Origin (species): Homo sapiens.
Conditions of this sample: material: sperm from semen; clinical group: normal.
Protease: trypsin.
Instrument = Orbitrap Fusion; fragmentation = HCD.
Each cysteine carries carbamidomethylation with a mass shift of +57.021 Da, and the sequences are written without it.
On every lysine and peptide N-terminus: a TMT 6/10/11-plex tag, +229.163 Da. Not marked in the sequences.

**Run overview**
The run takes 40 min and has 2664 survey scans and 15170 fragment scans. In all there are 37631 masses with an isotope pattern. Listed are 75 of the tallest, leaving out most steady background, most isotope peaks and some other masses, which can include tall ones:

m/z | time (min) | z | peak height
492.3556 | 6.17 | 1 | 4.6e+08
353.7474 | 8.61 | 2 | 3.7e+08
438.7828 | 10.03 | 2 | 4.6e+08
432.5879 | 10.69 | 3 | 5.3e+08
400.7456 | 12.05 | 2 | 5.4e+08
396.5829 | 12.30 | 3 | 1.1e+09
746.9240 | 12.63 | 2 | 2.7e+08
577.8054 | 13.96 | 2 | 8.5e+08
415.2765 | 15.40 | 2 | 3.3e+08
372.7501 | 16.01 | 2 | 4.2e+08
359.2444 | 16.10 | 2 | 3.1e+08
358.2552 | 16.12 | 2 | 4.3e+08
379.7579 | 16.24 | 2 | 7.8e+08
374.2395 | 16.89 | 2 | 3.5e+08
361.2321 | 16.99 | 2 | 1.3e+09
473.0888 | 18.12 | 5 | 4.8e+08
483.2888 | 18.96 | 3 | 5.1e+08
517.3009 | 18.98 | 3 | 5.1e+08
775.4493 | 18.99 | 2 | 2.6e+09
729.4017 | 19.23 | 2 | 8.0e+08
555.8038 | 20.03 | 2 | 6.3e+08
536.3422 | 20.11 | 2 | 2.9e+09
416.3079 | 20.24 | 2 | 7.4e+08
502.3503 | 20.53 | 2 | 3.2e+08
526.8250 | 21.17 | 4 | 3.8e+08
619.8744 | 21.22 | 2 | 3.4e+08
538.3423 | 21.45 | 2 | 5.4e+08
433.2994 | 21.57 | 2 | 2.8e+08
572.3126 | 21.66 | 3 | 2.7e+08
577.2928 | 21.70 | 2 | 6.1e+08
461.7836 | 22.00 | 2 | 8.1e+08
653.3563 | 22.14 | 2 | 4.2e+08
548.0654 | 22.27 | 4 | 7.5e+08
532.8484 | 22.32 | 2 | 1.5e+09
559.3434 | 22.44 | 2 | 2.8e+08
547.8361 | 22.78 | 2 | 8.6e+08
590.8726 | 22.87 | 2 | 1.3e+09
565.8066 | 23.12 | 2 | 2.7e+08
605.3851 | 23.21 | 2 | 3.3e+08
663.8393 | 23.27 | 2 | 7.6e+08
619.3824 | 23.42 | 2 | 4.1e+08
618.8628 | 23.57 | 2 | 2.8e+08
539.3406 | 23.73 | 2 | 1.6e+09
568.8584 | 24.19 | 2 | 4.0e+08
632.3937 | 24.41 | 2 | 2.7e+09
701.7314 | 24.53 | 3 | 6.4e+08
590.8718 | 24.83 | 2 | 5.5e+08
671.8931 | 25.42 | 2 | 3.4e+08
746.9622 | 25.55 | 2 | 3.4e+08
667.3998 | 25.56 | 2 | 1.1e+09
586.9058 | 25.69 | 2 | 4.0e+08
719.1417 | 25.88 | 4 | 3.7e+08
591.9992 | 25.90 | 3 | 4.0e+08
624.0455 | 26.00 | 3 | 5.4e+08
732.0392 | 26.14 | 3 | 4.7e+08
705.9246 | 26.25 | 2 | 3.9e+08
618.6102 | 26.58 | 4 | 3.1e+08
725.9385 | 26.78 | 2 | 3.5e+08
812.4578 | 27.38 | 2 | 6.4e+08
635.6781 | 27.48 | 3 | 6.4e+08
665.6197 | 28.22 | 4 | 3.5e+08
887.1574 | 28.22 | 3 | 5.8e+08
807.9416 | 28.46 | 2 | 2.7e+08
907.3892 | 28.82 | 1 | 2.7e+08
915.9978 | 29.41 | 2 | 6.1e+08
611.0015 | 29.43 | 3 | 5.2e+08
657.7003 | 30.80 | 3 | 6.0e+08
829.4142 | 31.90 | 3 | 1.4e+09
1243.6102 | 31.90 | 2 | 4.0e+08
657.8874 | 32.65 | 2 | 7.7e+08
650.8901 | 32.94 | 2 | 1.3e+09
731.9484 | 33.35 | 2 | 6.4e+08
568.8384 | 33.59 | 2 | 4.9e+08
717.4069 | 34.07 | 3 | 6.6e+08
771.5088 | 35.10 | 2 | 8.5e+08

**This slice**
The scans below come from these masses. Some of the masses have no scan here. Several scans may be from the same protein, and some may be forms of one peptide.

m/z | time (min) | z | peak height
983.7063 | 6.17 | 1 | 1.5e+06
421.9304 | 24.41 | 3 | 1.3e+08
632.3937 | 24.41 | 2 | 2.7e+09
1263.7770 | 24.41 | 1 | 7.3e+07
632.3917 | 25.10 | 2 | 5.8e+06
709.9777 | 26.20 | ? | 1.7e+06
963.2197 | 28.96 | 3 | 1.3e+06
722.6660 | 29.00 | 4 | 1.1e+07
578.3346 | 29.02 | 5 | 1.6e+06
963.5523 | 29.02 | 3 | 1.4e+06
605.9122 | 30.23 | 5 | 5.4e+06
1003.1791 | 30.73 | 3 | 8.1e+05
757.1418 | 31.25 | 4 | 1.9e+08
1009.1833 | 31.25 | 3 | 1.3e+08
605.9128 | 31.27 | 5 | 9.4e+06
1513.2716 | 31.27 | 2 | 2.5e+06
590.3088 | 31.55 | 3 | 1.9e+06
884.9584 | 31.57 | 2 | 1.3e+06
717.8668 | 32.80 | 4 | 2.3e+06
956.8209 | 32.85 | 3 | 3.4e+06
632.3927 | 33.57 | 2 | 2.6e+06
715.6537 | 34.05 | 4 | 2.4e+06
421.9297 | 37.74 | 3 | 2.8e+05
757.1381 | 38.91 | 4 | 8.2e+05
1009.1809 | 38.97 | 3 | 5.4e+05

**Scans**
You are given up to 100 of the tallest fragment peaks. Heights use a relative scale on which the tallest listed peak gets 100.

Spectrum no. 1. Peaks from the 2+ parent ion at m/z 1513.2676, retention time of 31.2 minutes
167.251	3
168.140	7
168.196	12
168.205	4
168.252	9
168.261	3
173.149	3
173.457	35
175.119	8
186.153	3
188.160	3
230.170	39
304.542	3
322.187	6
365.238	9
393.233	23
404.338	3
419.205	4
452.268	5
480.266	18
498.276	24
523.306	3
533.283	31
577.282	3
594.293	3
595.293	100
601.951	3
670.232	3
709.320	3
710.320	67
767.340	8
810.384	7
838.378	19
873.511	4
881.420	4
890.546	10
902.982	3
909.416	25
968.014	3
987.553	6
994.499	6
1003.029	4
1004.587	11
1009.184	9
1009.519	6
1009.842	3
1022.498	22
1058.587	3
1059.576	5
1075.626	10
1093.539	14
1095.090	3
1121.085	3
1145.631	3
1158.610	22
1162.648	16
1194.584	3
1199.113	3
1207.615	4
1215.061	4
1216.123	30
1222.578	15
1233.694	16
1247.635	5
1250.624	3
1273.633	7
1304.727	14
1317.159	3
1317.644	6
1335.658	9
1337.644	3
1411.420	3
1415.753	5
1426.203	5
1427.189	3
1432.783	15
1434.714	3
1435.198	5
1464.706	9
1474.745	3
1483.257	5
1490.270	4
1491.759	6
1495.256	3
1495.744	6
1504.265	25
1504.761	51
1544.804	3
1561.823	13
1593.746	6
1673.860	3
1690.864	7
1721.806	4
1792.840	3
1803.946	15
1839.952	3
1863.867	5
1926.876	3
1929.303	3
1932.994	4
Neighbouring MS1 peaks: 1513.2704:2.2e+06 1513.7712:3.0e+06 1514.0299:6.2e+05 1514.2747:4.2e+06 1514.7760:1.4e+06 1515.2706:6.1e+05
ID: YSN(deam)DGAALAELEEQAASANKPNFR
Posterior probability: 99%
Fragment matches:
* 175.12 = y1
* 322.19 = y2
* 533.28 = y4
* 890.55 = y5
* 1004.59 = y6
* 1075.63 = y7
* 1162.65 = y8
* 1233.69 = y9
* 1304.73 = y10
* 1432.78 = y11
* 1561.82 = y12
* 1690.86 = y13
* 1803.95 = y14
* 1932.99 = y15
* 1158.61 = y20(2+)
* 1216.12 = y21(2+)
* 1273.63 = y22(2+)
* 1317.16 = y23(2+)
* 393.23 = b1
* 480.27 = b2
* 595.29 = b3
* 710.32 = b4
* 767.34 = b5
* 838.38 = b6
* 909.42 = b7
* 1022.50 = b8
* 1093.54 = b9
* 1222.58 = b10
* 1335.66 = b11
* 1464.71 = b12
* 1593.75 = b13
* 1721.81 = b14
* 1792.84 = b15
* 1863.87 = b16
* 1426.20 = b23(2+)
* 419.21 = y3-NH3
* 873.51 = y5-NH3
* 987.55 = y6-NH3
* 1058.59 = y7-NH3
* 1145.63 = y8-NH3
* 1415.75 = y11-NH3
* 1544.80 = y12-NH3
* 1121.09 = y19-H2O(2+)
* 1207.62 = y21-NH3(2+)
* 577.28 = b3-H2O
* 1317.64 = b11-H2O
* 365.24 = a1
* 452.27 = a2
* 810.38 = a6
* 881.42 = a7
* 994.50 = a8
* 1194.58 = a10
* 1504.27 = parent-H2O(2+)
* 1504.76 = parent-NH3(2+)
* 230.17 = tag ion

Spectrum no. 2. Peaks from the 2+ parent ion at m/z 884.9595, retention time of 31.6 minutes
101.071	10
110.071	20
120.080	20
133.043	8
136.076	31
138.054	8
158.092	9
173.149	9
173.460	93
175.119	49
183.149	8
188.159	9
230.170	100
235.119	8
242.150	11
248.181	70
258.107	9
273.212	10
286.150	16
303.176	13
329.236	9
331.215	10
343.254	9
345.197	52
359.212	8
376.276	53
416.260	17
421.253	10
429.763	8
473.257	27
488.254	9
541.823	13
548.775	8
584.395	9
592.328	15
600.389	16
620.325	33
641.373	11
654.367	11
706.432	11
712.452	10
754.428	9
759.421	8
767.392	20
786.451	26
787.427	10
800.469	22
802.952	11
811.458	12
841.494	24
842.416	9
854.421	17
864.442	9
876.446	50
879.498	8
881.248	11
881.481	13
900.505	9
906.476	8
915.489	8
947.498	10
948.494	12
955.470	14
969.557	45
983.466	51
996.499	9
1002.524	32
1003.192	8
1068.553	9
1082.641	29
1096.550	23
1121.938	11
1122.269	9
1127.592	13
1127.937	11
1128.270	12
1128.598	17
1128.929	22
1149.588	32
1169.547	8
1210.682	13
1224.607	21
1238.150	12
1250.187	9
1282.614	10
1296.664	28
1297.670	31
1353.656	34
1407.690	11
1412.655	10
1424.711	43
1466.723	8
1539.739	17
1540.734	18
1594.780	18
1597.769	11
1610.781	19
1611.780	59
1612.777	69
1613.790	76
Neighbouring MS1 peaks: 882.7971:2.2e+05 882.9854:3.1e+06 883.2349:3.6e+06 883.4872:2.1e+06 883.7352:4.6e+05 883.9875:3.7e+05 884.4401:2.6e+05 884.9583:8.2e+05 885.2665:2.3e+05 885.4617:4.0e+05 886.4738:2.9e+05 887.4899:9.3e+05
ID: DQFFSELQEIQR
Posterior probability: 99%
Fragment matches:
* 175.12 = y1
* 303.18 = y2
* 416.26 = y3
* 786.45 = y6
* 915.49 = y7
* 1002.52 = y8
* 1149.59 = y9
* 1296.66 = y10
* 1424.71 = y11
* 345.20 = b1
* 473.26 = b2
* 620.33 = b3
* 767.39 = b4
* 854.42 = b5
* 983.47 = b6
* 1096.55 = b7
* 1224.61 = b8
* 1353.66 = b9
* 1466.72 = b10
* 1594.78 = b11
* 158.09 = y1-NH3
* 286.15 = y2-NH3
* 1407.69 = y11-NH3
* 592.33 = a3
* 955.47 = a6
* 1068.55 = a7
* 876.45 = parent-NH3(2+)
* 101.07 = Imm-Q
* 120.08 = Imm-F
* 230.17 = tag ion
* 1297.67 = y10 iso1

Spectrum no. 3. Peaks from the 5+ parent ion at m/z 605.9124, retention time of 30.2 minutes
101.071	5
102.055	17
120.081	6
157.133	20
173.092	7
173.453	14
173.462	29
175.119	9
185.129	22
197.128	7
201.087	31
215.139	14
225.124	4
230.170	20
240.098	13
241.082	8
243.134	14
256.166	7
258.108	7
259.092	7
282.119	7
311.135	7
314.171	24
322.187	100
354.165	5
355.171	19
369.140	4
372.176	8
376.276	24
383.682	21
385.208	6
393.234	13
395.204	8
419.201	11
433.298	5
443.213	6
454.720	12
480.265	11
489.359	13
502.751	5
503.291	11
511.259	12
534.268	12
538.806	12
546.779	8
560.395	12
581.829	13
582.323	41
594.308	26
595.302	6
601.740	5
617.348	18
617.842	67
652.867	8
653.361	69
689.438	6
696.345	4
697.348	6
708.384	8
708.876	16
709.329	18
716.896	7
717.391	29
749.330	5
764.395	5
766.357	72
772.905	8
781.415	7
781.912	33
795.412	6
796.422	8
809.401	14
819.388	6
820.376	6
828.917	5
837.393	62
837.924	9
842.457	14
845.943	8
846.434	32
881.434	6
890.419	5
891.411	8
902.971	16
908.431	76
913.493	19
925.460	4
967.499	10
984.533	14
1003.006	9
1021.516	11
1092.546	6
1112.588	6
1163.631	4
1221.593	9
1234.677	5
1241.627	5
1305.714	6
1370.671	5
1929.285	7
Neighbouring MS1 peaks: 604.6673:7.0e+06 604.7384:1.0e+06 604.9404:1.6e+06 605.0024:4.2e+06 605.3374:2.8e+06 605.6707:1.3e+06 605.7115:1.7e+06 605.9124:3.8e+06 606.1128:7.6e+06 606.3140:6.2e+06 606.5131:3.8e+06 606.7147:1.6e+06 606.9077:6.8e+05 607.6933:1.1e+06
Same neutral mass as scan 1, at another charge. A modification may sit on another residue here, which would move the fragments between the two sites. The peaks in common include that scan's b1, b2, y1 and y2.
ID: YSNDGAALAELEEQAASANKPN(deam)FR
Posterior probability: 98%
Fragment matches:
* 175.12 = y1
* 322.19 = y2
* 534.27 = y4
* 503.29 = y6(2+)
* 538.81 = y7(2+)
* 1163.63 = y8
* 582.32 = y8(2+)
* 1234.68 = y9
* 617.84 = y9(2+)
* 1305.71 = y10
* 653.36 = y10(2+)
* 717.39 = y11(2+)
* 781.91 = y12(2+)
* 846.43 = y13(2+)
* 902.97 = y14(2+)
* 967.50 = y15(2+)
* 1003.01 = y16(2+)
* 393.23 = b1
* 480.27 = b2
* 594.31 = b3
* 709.33 = b4
* 766.36 = b5
* 837.39 = b6
* 908.43 = b7
* 1021.52 = b8
* 1092.55 = b9
* 1221.59 = b10
* 419.20 = y3-H2O
* 708.38 = y11-H2O(2+)
* 708.88 = y11-NH3(2+)
* 772.91 = y12-H2O(2+)
* 837.92 = y13-NH3(2+)
* 749.33 = b5-NH3
* 819.39 = b6-H2O
* 820.38 = b6-NH3
* 890.42 = b7-H2O
* 891.41 = b7-NH3
* 809.40 = a6
* 157.13 = internal AL-CO
* 173.09 = internal AE-CO
* 185.13 = internal AL
* 201.09 = internal AE
* 215.14 = internal EL-CO
* 225.12 = internal EL-H2O
* 240.10 = internal EQ-H2O
* 241.08 = internal EE-H2O
* 243.13 = internal EL
* 256.17 = internal AAL
* 258.11 = internal EQ
* 259.09 = internal EE
* 314.17 = internal LAE
* 354.17 = internal ELE-H2O
* 372.18 = internal ELE
* 385.21 = internal ALAE
* 443.21 = internal AELE
* 101.07 = Imm-Q
* 102.06 = Imm-E
* 120.08 = Imm-F
* 230.17 = tag ion

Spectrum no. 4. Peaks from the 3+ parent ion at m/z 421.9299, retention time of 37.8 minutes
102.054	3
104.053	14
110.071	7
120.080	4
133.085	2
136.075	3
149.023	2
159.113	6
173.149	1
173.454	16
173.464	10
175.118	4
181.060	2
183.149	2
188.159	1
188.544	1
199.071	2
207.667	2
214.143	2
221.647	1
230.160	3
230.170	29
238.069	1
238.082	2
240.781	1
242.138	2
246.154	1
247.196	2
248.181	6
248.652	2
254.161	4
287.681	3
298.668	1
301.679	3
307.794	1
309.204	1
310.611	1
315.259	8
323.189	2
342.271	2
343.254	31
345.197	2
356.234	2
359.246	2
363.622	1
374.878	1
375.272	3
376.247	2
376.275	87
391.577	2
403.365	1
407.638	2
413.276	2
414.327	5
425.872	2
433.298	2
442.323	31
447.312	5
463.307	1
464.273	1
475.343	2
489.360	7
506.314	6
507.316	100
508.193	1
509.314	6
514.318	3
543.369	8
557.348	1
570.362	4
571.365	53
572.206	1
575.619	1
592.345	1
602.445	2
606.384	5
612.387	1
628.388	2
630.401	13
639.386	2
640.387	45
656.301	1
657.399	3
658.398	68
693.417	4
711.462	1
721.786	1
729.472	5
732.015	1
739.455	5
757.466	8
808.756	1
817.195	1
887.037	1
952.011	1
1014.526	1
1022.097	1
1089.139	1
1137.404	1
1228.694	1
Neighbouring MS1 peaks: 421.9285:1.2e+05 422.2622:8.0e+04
ID: LVESVMK
Posterior probability: 99%
Fragment matches:
* 376.28 = y1
* 507.32 = y2
* 254.16 = y2(2+)
* 606.38 = y3
* 693.42 = y4
* 343.25 = b1
* 442.32 = b2
* 571.37 = b3
* 658.40 = b4
* 757.47 = b5
* 359.25 = y1-NH3
* 640.39 = b4-H2O
* 739.46 = b5-H2O
* 315.26 = a1
* 414.33 = a2
* 543.37 = a3
* 630.40 = a4
* 729.47 = a5
* 102.05 = Imm-E
* 104.05 = Imm-M
* 230.17 = tag ion

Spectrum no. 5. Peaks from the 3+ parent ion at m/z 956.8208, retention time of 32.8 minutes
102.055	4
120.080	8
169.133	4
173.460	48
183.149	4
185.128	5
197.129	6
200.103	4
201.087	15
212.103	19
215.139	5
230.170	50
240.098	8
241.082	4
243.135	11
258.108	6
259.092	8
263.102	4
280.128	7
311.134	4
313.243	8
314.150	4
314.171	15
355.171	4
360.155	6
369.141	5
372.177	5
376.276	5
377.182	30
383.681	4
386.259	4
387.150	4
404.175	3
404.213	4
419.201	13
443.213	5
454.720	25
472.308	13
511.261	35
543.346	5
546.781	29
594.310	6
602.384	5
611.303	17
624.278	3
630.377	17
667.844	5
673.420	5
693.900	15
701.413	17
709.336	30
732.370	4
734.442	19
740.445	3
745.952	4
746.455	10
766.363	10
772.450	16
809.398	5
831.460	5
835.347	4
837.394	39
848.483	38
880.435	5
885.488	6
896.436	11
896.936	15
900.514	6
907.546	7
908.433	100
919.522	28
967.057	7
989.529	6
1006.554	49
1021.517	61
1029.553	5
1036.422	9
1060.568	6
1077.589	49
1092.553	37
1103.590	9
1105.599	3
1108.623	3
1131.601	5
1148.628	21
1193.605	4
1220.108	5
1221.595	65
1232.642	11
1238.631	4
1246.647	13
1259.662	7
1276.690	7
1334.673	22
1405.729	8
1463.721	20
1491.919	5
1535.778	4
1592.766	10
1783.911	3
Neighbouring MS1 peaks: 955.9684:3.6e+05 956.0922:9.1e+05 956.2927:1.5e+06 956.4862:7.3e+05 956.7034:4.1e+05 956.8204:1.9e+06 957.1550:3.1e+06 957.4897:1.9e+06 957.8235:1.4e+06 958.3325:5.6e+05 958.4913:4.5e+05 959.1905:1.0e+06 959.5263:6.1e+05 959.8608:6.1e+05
Relative to scan 3, this peptide measures about 157.09 Da lighter. Shared peaks include scan 3's b3, b4, b5, b6, b7, b8, b9 and b10. Shifted by that mass: that scan's y4 to 377.18 (y3 here), y8 to 1006.55 (y7 here), y9 to 1077.59 (y8 here), y10 to 1148.63 (y9 here).
ID: YSNDGAALAELEEQAASANKPNF
Posterior probability: 99%
Fragment matches:
* 280.13 = y2
* 377.18 = y3
* 734.44 = y4
* 848.48 = y5
* 919.52 = y6
* 1006.55 = y7
* 1077.59 = y8
* 1148.63 = y9
* 1276.69 = y10
* 1405.73 = y11
* 594.31 = b3
* 709.34 = b4
* 766.36 = b5
* 837.39 = b6
* 908.43 = b7
* 1021.52 = b8
* 1092.55 = b9
* 1221.60 = b10
* 1334.67 = b11
* 1463.72 = b12
* 1592.77 = b13
* 1246.65 = b20(2+)
* 263.10 = y2-NH3
* 360.16 = y3-NH3
* 831.46 = y5-NH3
* 989.53 = y7-NH3
* 1060.57 = y8-NH3
* 1131.60 = y9-NH3
* 1259.66 = y10-NH3
* 880.44 = y14-NH3(2+)
* 809.40 = a6
* 1193.61 = a10
* 185.13 = internal AL
* 200.10 = internal QA
* 201.09 = internal AE
* 212.10 = internal PN
* 215.14 = internal EL-CO
* 240.10 = internal EQ-H2O
* 241.08 = internal EE-H2O
* 243.14 = internal EL
* 258.11 = internal EQ
* 259.09 = internal EE
* 314.17 = internal LAE
* 369.14 = internal EEQ-H2O
* 372.18 = internal ELE
* 387.15 = internal EEQ
* 443.21 = internal AELE
* 472.31 = internal NK
* 543.35 = internal ANK
* 630.38 = internal SANK
* 102.06 = Imm-E
* 120.08 = Imm-F
* 230.17 = tag ion

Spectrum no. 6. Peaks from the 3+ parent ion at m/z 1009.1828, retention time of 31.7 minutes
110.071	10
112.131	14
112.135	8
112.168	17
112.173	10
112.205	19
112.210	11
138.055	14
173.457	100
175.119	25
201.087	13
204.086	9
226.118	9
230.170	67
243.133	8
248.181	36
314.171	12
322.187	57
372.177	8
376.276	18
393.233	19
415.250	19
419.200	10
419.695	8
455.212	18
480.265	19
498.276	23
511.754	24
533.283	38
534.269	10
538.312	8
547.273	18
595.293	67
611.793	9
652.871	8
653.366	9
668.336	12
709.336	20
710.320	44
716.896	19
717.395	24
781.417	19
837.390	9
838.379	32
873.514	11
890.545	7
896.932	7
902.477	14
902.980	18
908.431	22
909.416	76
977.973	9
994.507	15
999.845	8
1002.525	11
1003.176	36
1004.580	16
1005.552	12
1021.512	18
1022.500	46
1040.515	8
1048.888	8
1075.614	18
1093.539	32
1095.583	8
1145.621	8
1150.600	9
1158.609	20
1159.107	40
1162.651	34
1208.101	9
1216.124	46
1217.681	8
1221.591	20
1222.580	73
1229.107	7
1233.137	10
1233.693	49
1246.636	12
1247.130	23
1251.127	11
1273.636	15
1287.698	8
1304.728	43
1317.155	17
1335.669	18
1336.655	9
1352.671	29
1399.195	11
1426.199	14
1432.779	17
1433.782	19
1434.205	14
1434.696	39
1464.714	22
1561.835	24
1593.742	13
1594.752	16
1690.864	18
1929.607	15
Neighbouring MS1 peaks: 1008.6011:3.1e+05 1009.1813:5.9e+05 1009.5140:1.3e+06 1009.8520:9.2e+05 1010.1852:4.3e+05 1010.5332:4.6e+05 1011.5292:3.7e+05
Same neutral mass as scan 3, in a different charge state. A modification may sit on another residue here, which would move the fragments between the two sites. Recurring here: scan 3's b1, b2, y1 and y2.
ID: YSN(deam)DGAALAELEEQAASANKPNFR
Posterior probability: 99%
Fragment matches:
* 175.12 = y1
* 322.19 = y2
* 533.28 = y4
* 890.55 = y5
* 1004.58 = y6
* 1075.61 = y7
* 538.31 = y7(2+)
* 1162.65 = y8
* 1233.69 = y9
* 1304.73 = y10
* 652.87 = y10(2+)
* 1432.78 = y11
* 716.90 = y11(2+)
* 1561.84 = y12
* 781.42 = y12(2+)
* 1690.86 = y13
* 902.48 = y14(2+)
* 1002.53 = y16(2+)
* 1158.61 = y20(2+)
* 1216.12 = y21(2+)
* 1273.64 = y22(2+)
* 1317.16 = y23(2+)
* 393.23 = b1
* 480.27 = b2
* 595.29 = b3
* 710.32 = b4
* 838.38 = b6
* 909.42 = b7
* 1022.50 = b8
* 1093.54 = b9
* 1222.58 = b10
* 1335.67 = b11
* 1464.71 = b12
* 1593.74 = b13
* 1247.13 = b20(2+)
* 1352.67 = b22(2+)
* 1426.20 = b23(2+)
* 419.20 = y3-NH3
* 873.51 = y5-NH3
* 1145.62 = y8-NH3
* 1287.70 = y10-NH3
* 994.51 = a8
* 1003.18 = parent-H2O(3+)
* 201.09 = internal AE
* 243.13 = internal EL
* 314.17 = internal LAE
* 372.18 = internal ELE
* 230.17 = tag ion
* 717.40 = y11(2+) iso1
* 902.98 = y14(2+) iso1
* 1159.11 = y20(2+) iso1
* 1433.78 = y11 iso1
* 1594.75 = b13 iso1

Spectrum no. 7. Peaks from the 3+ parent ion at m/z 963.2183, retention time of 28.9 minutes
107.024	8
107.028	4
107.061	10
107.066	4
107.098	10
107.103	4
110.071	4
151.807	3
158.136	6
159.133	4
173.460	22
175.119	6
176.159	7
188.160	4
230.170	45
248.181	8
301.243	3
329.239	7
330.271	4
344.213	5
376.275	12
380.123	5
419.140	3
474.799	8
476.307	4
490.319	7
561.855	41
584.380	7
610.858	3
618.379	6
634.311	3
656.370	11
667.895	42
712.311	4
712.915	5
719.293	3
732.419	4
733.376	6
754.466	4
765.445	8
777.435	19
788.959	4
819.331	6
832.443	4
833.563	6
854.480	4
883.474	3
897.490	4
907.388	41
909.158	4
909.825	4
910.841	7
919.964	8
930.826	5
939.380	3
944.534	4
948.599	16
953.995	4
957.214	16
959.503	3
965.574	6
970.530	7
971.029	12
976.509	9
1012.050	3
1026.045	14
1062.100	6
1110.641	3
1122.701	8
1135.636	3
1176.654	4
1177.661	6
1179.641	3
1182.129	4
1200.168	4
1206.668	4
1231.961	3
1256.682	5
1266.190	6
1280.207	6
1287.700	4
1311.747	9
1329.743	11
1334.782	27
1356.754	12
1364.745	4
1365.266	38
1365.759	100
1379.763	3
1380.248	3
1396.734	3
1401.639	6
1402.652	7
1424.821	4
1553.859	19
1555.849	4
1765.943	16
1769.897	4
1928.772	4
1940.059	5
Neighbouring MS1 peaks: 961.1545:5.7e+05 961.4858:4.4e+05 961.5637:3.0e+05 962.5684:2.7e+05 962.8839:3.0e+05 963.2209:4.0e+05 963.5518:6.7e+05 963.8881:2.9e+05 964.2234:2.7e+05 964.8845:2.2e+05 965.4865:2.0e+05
ID: VFKDFSELEPDKFQNK
Posterior probability: 99%
Fragment matches:
* 376.28 = y1
* 490.32 = y2
* 618.38 = y3
* 765.45 = y4
* 1122.70 = y5
* 561.86 = y5(2+)
* 1334.78 = y7
* 667.90 = y7(2+)
* 732.42 = y8(2+)
* 788.96 = y9(2+)
* 1940.06 = y12
* 970.53 = y12(2+)
* 1206.67 = y14(2+)
* 1280.21 = y15(2+)
* 329.24 = b1
* 476.31 = b2
* 833.56 = b3
* 948.60 = b4
* 474.80 = b4(2+)
* 1311.75 = b7
* 656.37 = b7(2+)
* 1424.82 = b8
* 712.92 = b8(2+)
* 1553.86 = b9
* 777.44 = b9(2+)
* 1765.94 = b11
* 883.47 = b11(2+)
* 1062.10 = b12(2+)
* 1135.64 = b13(2+)
* 1256.68 = b15(2+)
* 610.86 = y6-NH3(2+)
* 301.24 = a1
* 957.21 = parent-H2O(3+)
* 230.17 = tag ion
* 971.03 = y12(2+) iso1

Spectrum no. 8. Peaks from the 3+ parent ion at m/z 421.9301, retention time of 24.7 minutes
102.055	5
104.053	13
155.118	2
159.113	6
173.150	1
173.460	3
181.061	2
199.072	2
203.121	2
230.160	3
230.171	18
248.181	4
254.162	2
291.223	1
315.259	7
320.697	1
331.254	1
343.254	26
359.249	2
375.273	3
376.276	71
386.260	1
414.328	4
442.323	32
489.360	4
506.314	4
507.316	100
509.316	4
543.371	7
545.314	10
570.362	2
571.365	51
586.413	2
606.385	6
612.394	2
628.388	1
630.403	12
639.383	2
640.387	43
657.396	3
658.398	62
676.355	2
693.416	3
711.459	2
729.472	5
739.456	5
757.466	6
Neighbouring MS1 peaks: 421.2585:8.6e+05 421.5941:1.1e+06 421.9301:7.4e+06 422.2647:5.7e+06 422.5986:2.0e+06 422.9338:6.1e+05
Same precursor as scan 4, but 13 min earlier. Recurring here: scan 4's b3, b4, b5, y1, y2, y2(2+), y3 and y4.
ID: LVESVMK
Posterior probability: 99%
Fragment matches:
* 376.28 = y1
* 507.32 = y2
* 254.16 = y2(2+)
* 606.39 = y3
* 693.42 = y4
* 343.25 = b1
* 442.32 = b2
* 571.37 = b3
* 658.40 = b4
* 757.47 = b5
* 359.25 = y1-NH3
* 640.39 = b4-H2O
* 739.46 = b5-H2O
* 315.26 = a1
* 414.33 = a2
* 543.37 = a3
* 630.40 = a4
* 729.47 = a5
* 102.06 = Imm-E
* 104.05 = Imm-M
* 230.17 = tag ion

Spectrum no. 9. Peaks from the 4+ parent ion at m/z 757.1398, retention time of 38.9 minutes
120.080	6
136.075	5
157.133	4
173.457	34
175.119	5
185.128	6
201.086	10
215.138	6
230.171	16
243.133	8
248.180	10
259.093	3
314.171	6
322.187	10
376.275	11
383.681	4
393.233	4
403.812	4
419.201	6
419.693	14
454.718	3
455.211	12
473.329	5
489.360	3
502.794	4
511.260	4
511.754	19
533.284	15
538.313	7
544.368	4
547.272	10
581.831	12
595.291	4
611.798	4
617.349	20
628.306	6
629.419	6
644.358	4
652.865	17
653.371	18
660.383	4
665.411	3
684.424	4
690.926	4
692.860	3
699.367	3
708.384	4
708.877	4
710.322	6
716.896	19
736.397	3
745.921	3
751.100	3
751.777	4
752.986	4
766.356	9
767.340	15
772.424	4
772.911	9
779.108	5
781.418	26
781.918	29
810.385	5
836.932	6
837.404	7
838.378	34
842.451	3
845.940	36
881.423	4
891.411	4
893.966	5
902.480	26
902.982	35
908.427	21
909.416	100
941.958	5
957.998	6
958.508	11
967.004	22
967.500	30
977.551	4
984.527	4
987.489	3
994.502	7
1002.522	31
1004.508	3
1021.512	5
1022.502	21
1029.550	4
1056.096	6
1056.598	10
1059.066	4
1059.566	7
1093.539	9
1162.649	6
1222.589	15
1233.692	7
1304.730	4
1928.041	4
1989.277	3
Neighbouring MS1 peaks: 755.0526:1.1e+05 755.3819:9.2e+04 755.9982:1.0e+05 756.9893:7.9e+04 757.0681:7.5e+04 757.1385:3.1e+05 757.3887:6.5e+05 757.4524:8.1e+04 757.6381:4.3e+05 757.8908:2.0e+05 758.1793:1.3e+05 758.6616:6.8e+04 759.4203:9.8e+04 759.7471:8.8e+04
The same neutral mass as scan 6, at another charge, but 7 min later. Shared peaks include scan 6's y8, y9, y10, y10(2+), y11(2+), y12(2+), y14(2+) and y16(2+).
ID: YSN(deam)DGAALAELEEQAASANKPNFR
Posterior probability: 98%
Fragment matches:
* 175.12 = y1
* 322.19 = y2
* 533.28 = y4
* 502.79 = y6(2+)
* 538.31 = y7(2+)
* 1162.65 = y8
* 581.83 = y8(2+)
* 1233.69 = y9
* 617.35 = y9(2+)
* 1304.73 = y10
* 652.87 = y10(2+)
* 716.90 = y11(2+)
* 781.42 = y12(2+)
* 845.94 = y13(2+)
* 902.48 = y14(2+)
* 967.00 = y15(2+)
* 1002.52 = y16(2+)
* 1059.07 = y17(2+)
* 393.23 = b1
* 595.29 = b3
* 710.32 = b4
* 767.34 = b5
* 838.38 = b6
* 909.42 = b7
* 1022.50 = b8
* 1093.54 = b9
* 1222.59 = b10
* 419.20 = y3-NH3
* 644.36 = y10-NH3(2+)
* 708.38 = y11-NH3(2+)
* 772.91 = y12-NH3(2+)
* 836.93 = y13-H2O(2+)
* 893.97 = y14-NH3(2+)
* 958.00 = y15-H2O(2+)
* 891.41 = b7-H2O
* 810.39 = a6
* 881.42 = a7
* 994.50 = a8
* 157.13 = internal AL-CO
* 185.13 = internal AL
* 201.09 = internal AE
* 215.14 = internal EL-CO
* 243.13 = internal EL
* 259.09 = internal EE
* 314.17 = internal LAE
* 120.08 = Imm-F
* 136.08 = Imm-Y
* 230.17 = tag ion
* 653.37 = y10(2+) iso1
* 781.92 = y12(2+) iso1
* 902.98 = y14(2+) iso1
* 967.50 = y15(2+) iso1
* 1059.57 = y17(2+) iso1

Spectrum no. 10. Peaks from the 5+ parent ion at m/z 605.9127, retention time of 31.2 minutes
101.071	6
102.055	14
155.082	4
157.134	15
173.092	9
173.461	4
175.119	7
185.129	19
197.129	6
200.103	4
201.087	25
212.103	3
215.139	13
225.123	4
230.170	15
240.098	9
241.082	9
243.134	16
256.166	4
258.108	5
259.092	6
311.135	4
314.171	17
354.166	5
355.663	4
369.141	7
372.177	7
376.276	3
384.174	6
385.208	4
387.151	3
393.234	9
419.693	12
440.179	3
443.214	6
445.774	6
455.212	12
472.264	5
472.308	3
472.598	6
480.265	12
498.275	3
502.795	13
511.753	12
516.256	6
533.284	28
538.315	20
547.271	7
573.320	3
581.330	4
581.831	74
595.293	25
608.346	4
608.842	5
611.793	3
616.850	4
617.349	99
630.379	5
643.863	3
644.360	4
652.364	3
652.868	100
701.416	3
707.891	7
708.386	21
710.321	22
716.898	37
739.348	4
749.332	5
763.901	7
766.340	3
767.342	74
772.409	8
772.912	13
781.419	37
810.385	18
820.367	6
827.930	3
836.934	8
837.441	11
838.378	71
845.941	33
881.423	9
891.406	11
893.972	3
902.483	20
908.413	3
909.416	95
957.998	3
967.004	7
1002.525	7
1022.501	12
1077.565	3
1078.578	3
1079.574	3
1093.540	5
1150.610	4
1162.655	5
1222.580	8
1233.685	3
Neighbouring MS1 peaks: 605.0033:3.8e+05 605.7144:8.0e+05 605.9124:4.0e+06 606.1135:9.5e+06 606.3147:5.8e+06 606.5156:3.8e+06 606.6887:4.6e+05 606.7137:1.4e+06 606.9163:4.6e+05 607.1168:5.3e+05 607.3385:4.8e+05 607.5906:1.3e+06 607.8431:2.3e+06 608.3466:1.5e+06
Same neutral mass as scan 6, in a different charge state and at about the same time. Shared peaks include that scan's y7(2+), y8, y9, y10(2+), y11(2+), y12(2+), y14(2+) and y16(2+).
ID: YSN(deam)DGAALAELEEQAASANKPNFR
Posterior probability: 99%
Fragment matches:
* 175.12 = y1
* 533.28 = y4
* 445.77 = y5(2+)
* 502.80 = y6(2+)
* 538.32 = y7(2+)
* 1162.66 = y8
* 581.83 = y8(2+)
* 1233.69 = y9
* 617.35 = y9(2+)
* 652.87 = y10(2+)
* 716.90 = y11(2+)
* 781.42 = y12(2+)
* 845.94 = y13(2+)
* 902.48 = y14(2+)
* 967.00 = y15(2+)
* 1002.53 = y16(2+)
* 393.23 = b1
* 480.27 = b2
* 595.29 = b3
* 710.32 = b4
* 767.34 = b5
* 838.38 = b6
* 909.42 = b7
* 1022.50 = b8
* 1093.54 = b9
* 1222.58 = b10
* 516.26 = y4-NH3
* 573.32 = y8-NH3(2+)
* 608.35 = y9-H2O(2+)
* 608.84 = y9-NH3(2+)
* 643.86 = y10-H2O(2+)
* 644.36 = y10-NH3(2+)
* 707.89 = y11-H2O(2+)
* 708.39 = y11-NH3(2+)
* 772.41 = y12-H2O(2+)
* 772.91 = y12-NH3(2+)
* 836.93 = y13-H2O(2+)
* 893.97 = y14-NH3(2+)
* 958.00 = y15-H2O(2+)
* 749.33 = b5-H2O
* 820.37 = b6-H2O
* 891.41 = b7-H2O
* 739.35 = a5
* 810.39 = a6
* 881.42 = a7
* 157.13 = internal AL-CO
* 173.09 = internal AE-CO
* 185.13 = internal AL
* 200.10 = internal QA
* 201.09 = internal AE
* 212.10 = internal PN
* 215.14 = internal EL-CO
* 225.12 = internal EL-H2O
* 240.10 = internal EQ-H2O
* 241.08 = internal EE-H2O
* 243.13 = internal EL
* 256.17 = internal AAL
* 258.11 = internal EQ
* 259.09 = internal EE
* 314.17 = internal LAE
* 354.17 = internal ELE-H2O
* 369.14 = internal EEQ-H2O
* 372.18 = internal ELE
* 385.21 = internal ALAE
* 387.15 = internal EEQ
* 443.21 = internal AELE
* 472.31 = internal NK
* 630.38 = internal SANK
* 101.07 = Imm-Q
* 102.06 = Imm-E
* 230.17 = tag ion
* 837.44 = y13-H2O(2+) iso1

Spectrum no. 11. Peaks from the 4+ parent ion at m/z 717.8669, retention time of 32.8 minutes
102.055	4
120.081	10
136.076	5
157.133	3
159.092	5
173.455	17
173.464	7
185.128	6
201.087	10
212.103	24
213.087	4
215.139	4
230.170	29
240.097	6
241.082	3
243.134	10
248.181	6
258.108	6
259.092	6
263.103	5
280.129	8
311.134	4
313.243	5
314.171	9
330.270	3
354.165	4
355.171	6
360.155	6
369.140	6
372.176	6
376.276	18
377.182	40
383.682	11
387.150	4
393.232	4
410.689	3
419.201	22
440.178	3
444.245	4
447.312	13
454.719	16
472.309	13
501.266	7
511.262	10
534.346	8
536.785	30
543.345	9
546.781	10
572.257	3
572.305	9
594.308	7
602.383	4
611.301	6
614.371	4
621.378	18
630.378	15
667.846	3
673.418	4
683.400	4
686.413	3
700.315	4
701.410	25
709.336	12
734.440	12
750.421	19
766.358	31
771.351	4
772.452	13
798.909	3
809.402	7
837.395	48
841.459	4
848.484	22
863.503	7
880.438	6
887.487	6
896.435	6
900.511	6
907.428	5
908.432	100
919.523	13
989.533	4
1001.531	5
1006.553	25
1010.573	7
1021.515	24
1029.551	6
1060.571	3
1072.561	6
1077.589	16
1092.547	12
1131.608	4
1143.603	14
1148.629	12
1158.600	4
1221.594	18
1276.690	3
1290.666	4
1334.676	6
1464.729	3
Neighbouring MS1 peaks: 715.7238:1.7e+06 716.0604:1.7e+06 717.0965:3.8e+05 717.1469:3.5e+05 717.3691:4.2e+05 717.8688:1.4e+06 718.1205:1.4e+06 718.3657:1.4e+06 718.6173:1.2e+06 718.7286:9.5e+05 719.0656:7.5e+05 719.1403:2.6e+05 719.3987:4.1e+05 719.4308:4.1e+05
Same neutral mass as scan 5, at another charge and at about the same time. The peaks in common include that scan's y3, y4, y5, y6, y7, y8, y9 and y10.
ID: YSNDGAALAELEEQAASANKPNF
Posterior probability: 99%
Fragment matches:
* 280.13 = y2
* 377.18 = y3
* 734.44 = y4
* 848.48 = y5
* 919.52 = y6
* 1006.55 = y7
* 1077.59 = y8
* 1148.63 = y9
* 1276.69 = y10
* 393.23 = b1
* 594.31 = b3
* 709.34 = b4
* 766.36 = b5
* 837.40 = b6
* 908.43 = b7
* 1021.52 = b8
* 1092.55 = b9
* 1221.59 = b10
* 1334.68 = b11
* 263.10 = y2-NH3
* 360.16 = y3-NH3
* 989.53 = y7-NH3
* 1060.57 = y8-NH3
* 1131.61 = y9-NH3
* 880.44 = y14-NH3(2+)
* 809.40 = a6
* 157.13 = internal AL-CO
* 185.13 = internal AL
* 201.09 = internal AE
* 212.10 = internal PN
* 215.14 = internal EL-CO
* 240.10 = internal EQ-H2O
* 241.08 = internal EE-H2O
* 243.13 = internal EL
* 258.11 = internal EQ
* 259.09 = internal EE
* 314.17 = internal LAE
* 354.17 = internal ELE-H2O
* 369.14 = internal EEQ-H2O
* 372.18 = internal ELE
* 387.15 = internal EEQ
* 472.31 = internal NK
* 543.35 = internal ANK
* 630.38 = internal SANK
* 683.40 = internal NKPN
* 102.06 = Imm-E
* 120.08 = Imm-F
* 136.08 = Imm-Y
* 230.17 = tag ion

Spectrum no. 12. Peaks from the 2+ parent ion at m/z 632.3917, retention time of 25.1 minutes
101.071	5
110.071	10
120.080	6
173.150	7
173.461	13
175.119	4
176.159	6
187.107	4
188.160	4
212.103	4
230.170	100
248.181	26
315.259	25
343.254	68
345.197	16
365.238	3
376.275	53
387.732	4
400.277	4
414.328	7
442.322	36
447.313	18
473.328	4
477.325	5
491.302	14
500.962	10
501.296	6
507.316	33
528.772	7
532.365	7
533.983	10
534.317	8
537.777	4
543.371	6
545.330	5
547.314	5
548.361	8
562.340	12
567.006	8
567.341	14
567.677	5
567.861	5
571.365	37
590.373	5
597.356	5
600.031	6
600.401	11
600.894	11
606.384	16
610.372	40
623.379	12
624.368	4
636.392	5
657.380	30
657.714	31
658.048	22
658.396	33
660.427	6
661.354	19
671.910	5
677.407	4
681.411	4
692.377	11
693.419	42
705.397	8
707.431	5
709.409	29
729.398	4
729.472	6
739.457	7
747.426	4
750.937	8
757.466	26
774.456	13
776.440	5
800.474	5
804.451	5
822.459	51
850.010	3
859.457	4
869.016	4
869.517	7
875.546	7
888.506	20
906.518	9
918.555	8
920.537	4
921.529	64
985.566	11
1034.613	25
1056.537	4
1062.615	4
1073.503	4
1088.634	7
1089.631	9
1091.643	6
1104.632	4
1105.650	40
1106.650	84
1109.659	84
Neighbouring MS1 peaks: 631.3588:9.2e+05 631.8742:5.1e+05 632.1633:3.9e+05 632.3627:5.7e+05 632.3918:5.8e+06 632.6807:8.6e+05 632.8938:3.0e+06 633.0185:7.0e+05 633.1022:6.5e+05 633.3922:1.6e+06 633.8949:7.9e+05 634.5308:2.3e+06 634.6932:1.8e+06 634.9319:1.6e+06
Same neutral mass as scan 8, in a different charge state and at about the same time. Shared peaks include that scan's b2, b3, b4, b5, y1, y2, y3 and y4.
ID: LVESVMK
Posterior probability: 99%
Fragment matches:
* 376.28 = y1
* 507.32 = y2
* 606.38 = y3
* 693.42 = y4
* 822.46 = y5
* 921.53 = y6
* 343.25 = b1
* 442.32 = b2
* 571.37 = b3
* 658.40 = b4
* 757.47 = b5
* 888.51 = b6
* 804.45 = y5-H2O
* 739.46 = b5-H2O
* 315.26 = a1
* 414.33 = a2
* 543.37 = a3
* 729.47 = a5
* 230.17 = tag ion

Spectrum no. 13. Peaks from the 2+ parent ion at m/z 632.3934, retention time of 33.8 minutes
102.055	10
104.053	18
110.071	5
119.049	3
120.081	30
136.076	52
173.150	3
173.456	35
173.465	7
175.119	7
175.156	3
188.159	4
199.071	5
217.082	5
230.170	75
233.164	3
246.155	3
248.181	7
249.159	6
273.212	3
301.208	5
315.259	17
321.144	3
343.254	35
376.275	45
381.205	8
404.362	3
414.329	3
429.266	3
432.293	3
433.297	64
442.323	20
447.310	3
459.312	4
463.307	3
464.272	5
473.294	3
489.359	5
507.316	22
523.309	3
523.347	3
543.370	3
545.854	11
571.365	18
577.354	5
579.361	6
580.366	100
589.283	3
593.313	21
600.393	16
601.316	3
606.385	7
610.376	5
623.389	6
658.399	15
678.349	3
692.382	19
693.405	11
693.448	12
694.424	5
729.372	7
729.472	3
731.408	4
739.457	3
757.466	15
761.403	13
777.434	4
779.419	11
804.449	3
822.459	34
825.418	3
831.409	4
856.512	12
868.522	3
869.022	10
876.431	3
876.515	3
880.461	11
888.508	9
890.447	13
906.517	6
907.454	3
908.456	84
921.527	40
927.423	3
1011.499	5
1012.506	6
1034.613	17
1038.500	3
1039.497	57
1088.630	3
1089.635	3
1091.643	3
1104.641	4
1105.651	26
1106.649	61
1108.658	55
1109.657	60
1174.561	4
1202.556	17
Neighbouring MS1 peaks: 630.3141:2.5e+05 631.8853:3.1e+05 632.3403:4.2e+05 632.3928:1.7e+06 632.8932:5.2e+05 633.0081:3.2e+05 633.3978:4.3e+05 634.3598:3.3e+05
The same precursor as scan 12, but 9 min later. The peaks in common include scan 12's b4, b5, b6, y1, y2, y3, y5 and y6.
ID: LVESVMK
Posterior probability: 99%
Fragment matches:
* 376.28 = y1
* 507.32 = y2
* 606.39 = y3
* 822.46 = y5
* 921.53 = y6
* 343.25 = b1
* 442.32 = b2
* 571.37 = b3
* 658.40 = b4
* 757.47 = b5
* 888.51 = b6
* 804.45 = y5-H2O
* 739.46 = b5-H2O
* 315.26 = a1
* 414.33 = a2
* 543.37 = a3
* 729.47 = a5
* 623.39 = parent-H2O(2+)
* 102.06 = Imm-E
* 104.05 = Imm-M
* 230.17 = tag ion
Likely co-fragmented peptide: SFEVSEMYIFGK (3+, m/z 632.34): y2 433.30, b2 464.27, y3 580.37, b3 593.31, b4 692.38, y4 693.45, b5 779.42, y5 856.51, b6 908.46, b7 1039.50, b8 1202.56

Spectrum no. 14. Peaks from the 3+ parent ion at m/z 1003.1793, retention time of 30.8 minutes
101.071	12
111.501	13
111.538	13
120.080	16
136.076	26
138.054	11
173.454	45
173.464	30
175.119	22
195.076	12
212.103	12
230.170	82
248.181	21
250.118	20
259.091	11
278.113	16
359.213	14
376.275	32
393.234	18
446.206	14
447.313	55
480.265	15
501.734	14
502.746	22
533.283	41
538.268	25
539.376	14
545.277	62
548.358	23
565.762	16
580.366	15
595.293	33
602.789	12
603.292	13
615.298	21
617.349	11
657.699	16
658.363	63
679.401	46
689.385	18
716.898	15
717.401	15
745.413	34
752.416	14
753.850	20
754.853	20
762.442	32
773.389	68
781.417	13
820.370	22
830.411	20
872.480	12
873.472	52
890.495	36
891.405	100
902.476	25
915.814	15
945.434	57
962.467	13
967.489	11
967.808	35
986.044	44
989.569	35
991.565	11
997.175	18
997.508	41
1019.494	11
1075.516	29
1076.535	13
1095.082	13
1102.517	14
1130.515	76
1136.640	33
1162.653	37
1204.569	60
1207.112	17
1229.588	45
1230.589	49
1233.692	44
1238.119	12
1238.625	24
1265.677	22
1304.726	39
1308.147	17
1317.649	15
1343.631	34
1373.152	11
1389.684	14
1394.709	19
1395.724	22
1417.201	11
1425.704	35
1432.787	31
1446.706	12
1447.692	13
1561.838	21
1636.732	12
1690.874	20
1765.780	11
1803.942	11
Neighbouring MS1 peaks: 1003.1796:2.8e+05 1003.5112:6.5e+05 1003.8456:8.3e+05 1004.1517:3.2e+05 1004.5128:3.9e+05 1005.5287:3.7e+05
Relative to scan 1, the neutral mass is about 18.00 Da lighter. Shared peaks include that scan's y4, y8, y9, y10, y11, y12, y13 and y14. Moved by the same mass: that scan's b6 to 820.37, b7 to 891.41, b9 to 1075.52, b10 to 1204.57, b11 to 1317.65.
ID: YSN(-nh3)DGAALAELEEQAASANKPNFR
Posterior probability: 70%
Fragment matches:
* 175.12 = y1
* 533.28 = y4
* 1162.65 = y8
* 1233.69 = y9
* 617.35 = y9(2+)
* 1304.73 = y10
* 1432.79 = y11
* 716.90 = y11(2+)
* 1561.84 = y12
* 781.42 = y12(2+)
* 1690.87 = y13
* 1803.94 = y14
* 902.48 = y14(2+)
* 1308.15 = y23(2+)
* 393.23 = b1
* 480.27 = b2
* 820.37 = b6
* 891.41 = b7
* 1075.52 = b9
* 1204.57 = b10
* 1317.65 = b11
* 1446.71 = b12
* 1238.12 = b20(2+)
* 1417.20 = b23(2+)
* 1207.11 = y21-H2O(2+)
* 997.18 = parent-H2O(3+)
* 997.51 = parent-NH3(3+)
* 101.07 = Imm-Q
* 120.08 = Imm-F
* 136.08 = Imm-Y
* 230.17 = tag ion
* 717.40 = y11(2+) iso1
* 1238.63 = b20(2+) iso1

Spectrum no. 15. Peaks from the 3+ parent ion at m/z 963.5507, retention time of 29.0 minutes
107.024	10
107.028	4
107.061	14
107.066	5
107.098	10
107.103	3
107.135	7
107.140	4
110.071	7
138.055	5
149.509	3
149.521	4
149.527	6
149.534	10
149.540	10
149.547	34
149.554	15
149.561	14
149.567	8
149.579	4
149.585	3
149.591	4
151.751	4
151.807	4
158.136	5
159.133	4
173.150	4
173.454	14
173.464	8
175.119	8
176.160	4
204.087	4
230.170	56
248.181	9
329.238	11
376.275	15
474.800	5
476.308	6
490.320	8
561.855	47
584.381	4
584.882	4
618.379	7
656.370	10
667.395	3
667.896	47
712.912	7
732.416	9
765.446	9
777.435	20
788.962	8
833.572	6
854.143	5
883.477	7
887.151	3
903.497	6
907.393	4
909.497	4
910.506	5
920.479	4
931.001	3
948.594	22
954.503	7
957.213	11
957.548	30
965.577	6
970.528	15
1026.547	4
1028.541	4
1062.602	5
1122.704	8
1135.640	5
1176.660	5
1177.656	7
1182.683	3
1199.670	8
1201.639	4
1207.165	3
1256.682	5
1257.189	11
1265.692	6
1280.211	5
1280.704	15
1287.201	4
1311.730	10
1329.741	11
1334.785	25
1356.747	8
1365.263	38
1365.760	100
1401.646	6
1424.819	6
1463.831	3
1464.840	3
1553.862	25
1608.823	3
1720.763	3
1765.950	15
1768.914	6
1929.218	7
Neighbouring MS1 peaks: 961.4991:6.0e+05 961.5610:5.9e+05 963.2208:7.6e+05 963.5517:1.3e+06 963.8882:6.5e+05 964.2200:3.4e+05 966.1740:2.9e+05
ID: VFKDFSELEPDKFQNK as its M+1 isotope
Posterior probability: 99%
Fragment matches:
* 376.28 = y1
* 490.32 = y2
* 618.38 = y3
* 765.45 = y4
* 1122.70 = y5
* 561.86 = y5(2+)
* 1334.79 = y7
* 667.90 = y7(2+)
* 1463.83 = y8
* 732.42 = y8(2+)
* 788.96 = y9(2+)
* 970.53 = y12(2+)
* 1280.21 = y15(2+)
* 329.24 = b1
* 476.31 = b2
* 833.57 = b3
* 948.59 = b4
* 474.80 = b4(2+)
* 1182.68 = b6
* 1311.73 = b7
* 656.37 = b7(2+)
* 1424.82 = b8
* 712.91 = b8(2+)
* 1553.86 = b9
* 777.44 = b9(2+)
* 1765.95 = b11
* 883.48 = b11(2+)
* 1135.64 = b13(2+)
* 1199.67 = b14(2+)
* 1256.68 = b15(2+)
* 957.21 = parent-H2O(3+)
* 957.55 = parent-NH3(3+)
* 230.17 = tag ion
* 1257.19 = b15(2+) iso1
* 1280.70 = y15(2+) iso1
* 1464.84 = y8 iso1

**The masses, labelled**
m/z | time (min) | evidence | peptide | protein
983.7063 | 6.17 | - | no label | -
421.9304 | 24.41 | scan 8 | LVESVMK | AKAP4
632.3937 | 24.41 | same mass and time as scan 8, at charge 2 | LVESVMK | AKAP4
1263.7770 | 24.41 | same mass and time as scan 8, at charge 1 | LVESVMK | AKAP4
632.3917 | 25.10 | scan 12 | LVESVMK | AKAP4
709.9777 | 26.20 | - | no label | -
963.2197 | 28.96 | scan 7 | VFKDFSELEPDKFQNK | PYGL
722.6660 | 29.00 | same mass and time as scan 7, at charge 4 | VFKDFSELEPDKFQNK | PYGL
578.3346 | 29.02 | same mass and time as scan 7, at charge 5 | VFKDFSELEPDKFQNK | PYGL
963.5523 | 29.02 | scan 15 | VFKDFSELEPDKFQNK as its M+1 isotope | PYGL
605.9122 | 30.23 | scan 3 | YSNDGAALAELEEQAASANKPN(deam)FR | AKAP4
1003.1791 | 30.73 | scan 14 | YSN(-nh3)DGAALAELEEQAASANKPNFR (uncertain) | AKAP4, if the peptide is right
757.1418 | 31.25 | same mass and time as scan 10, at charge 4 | YSN(deam)DGAALAELEEQAASANKPNFR | AKAP4
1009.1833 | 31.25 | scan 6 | YSN(deam)DGAALAELEEQAASANKPNFR | AKAP4
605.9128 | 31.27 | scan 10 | YSN(deam)DGAALAELEEQAASANKPNFR | AKAP4
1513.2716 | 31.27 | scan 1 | YSN(deam)DGAALAELEEQAASANKPNFR | AKAP4
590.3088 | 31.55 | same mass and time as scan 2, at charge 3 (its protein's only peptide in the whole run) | DQFFSELQEIQR | TSNAXIP1 (rests on one peptide)
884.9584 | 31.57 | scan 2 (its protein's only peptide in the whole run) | DQFFSELQEIQR | TSNAXIP1 (rests on one peptide)
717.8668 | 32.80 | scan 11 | YSNDGAALAELEEQAASANKPNF | AKAP4
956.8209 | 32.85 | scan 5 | YSNDGAALAELEEQAASANKPNF | AKAP4
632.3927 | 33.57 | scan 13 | LVESVMK | AKAP4
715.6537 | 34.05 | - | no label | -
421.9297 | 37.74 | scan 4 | LVESVMK | AKAP4
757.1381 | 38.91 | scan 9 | YSN(deam)DGAALAELEEQAASANKPNFR | AKAP4
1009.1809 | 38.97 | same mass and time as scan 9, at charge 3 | YSN(deam)DGAALAELEEQAASANKPNFR | AKAP4

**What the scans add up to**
- Scans 1, 3, 4, 5, 6, 8, 9, 10, 11, 12 and 13: 3 peptides of A-kinase anchor protein 4 (AKAP4, Q5JQC9). These scans cover residues 700-706 and 714-737 of its 854 residues. Scan 14 may belong here too.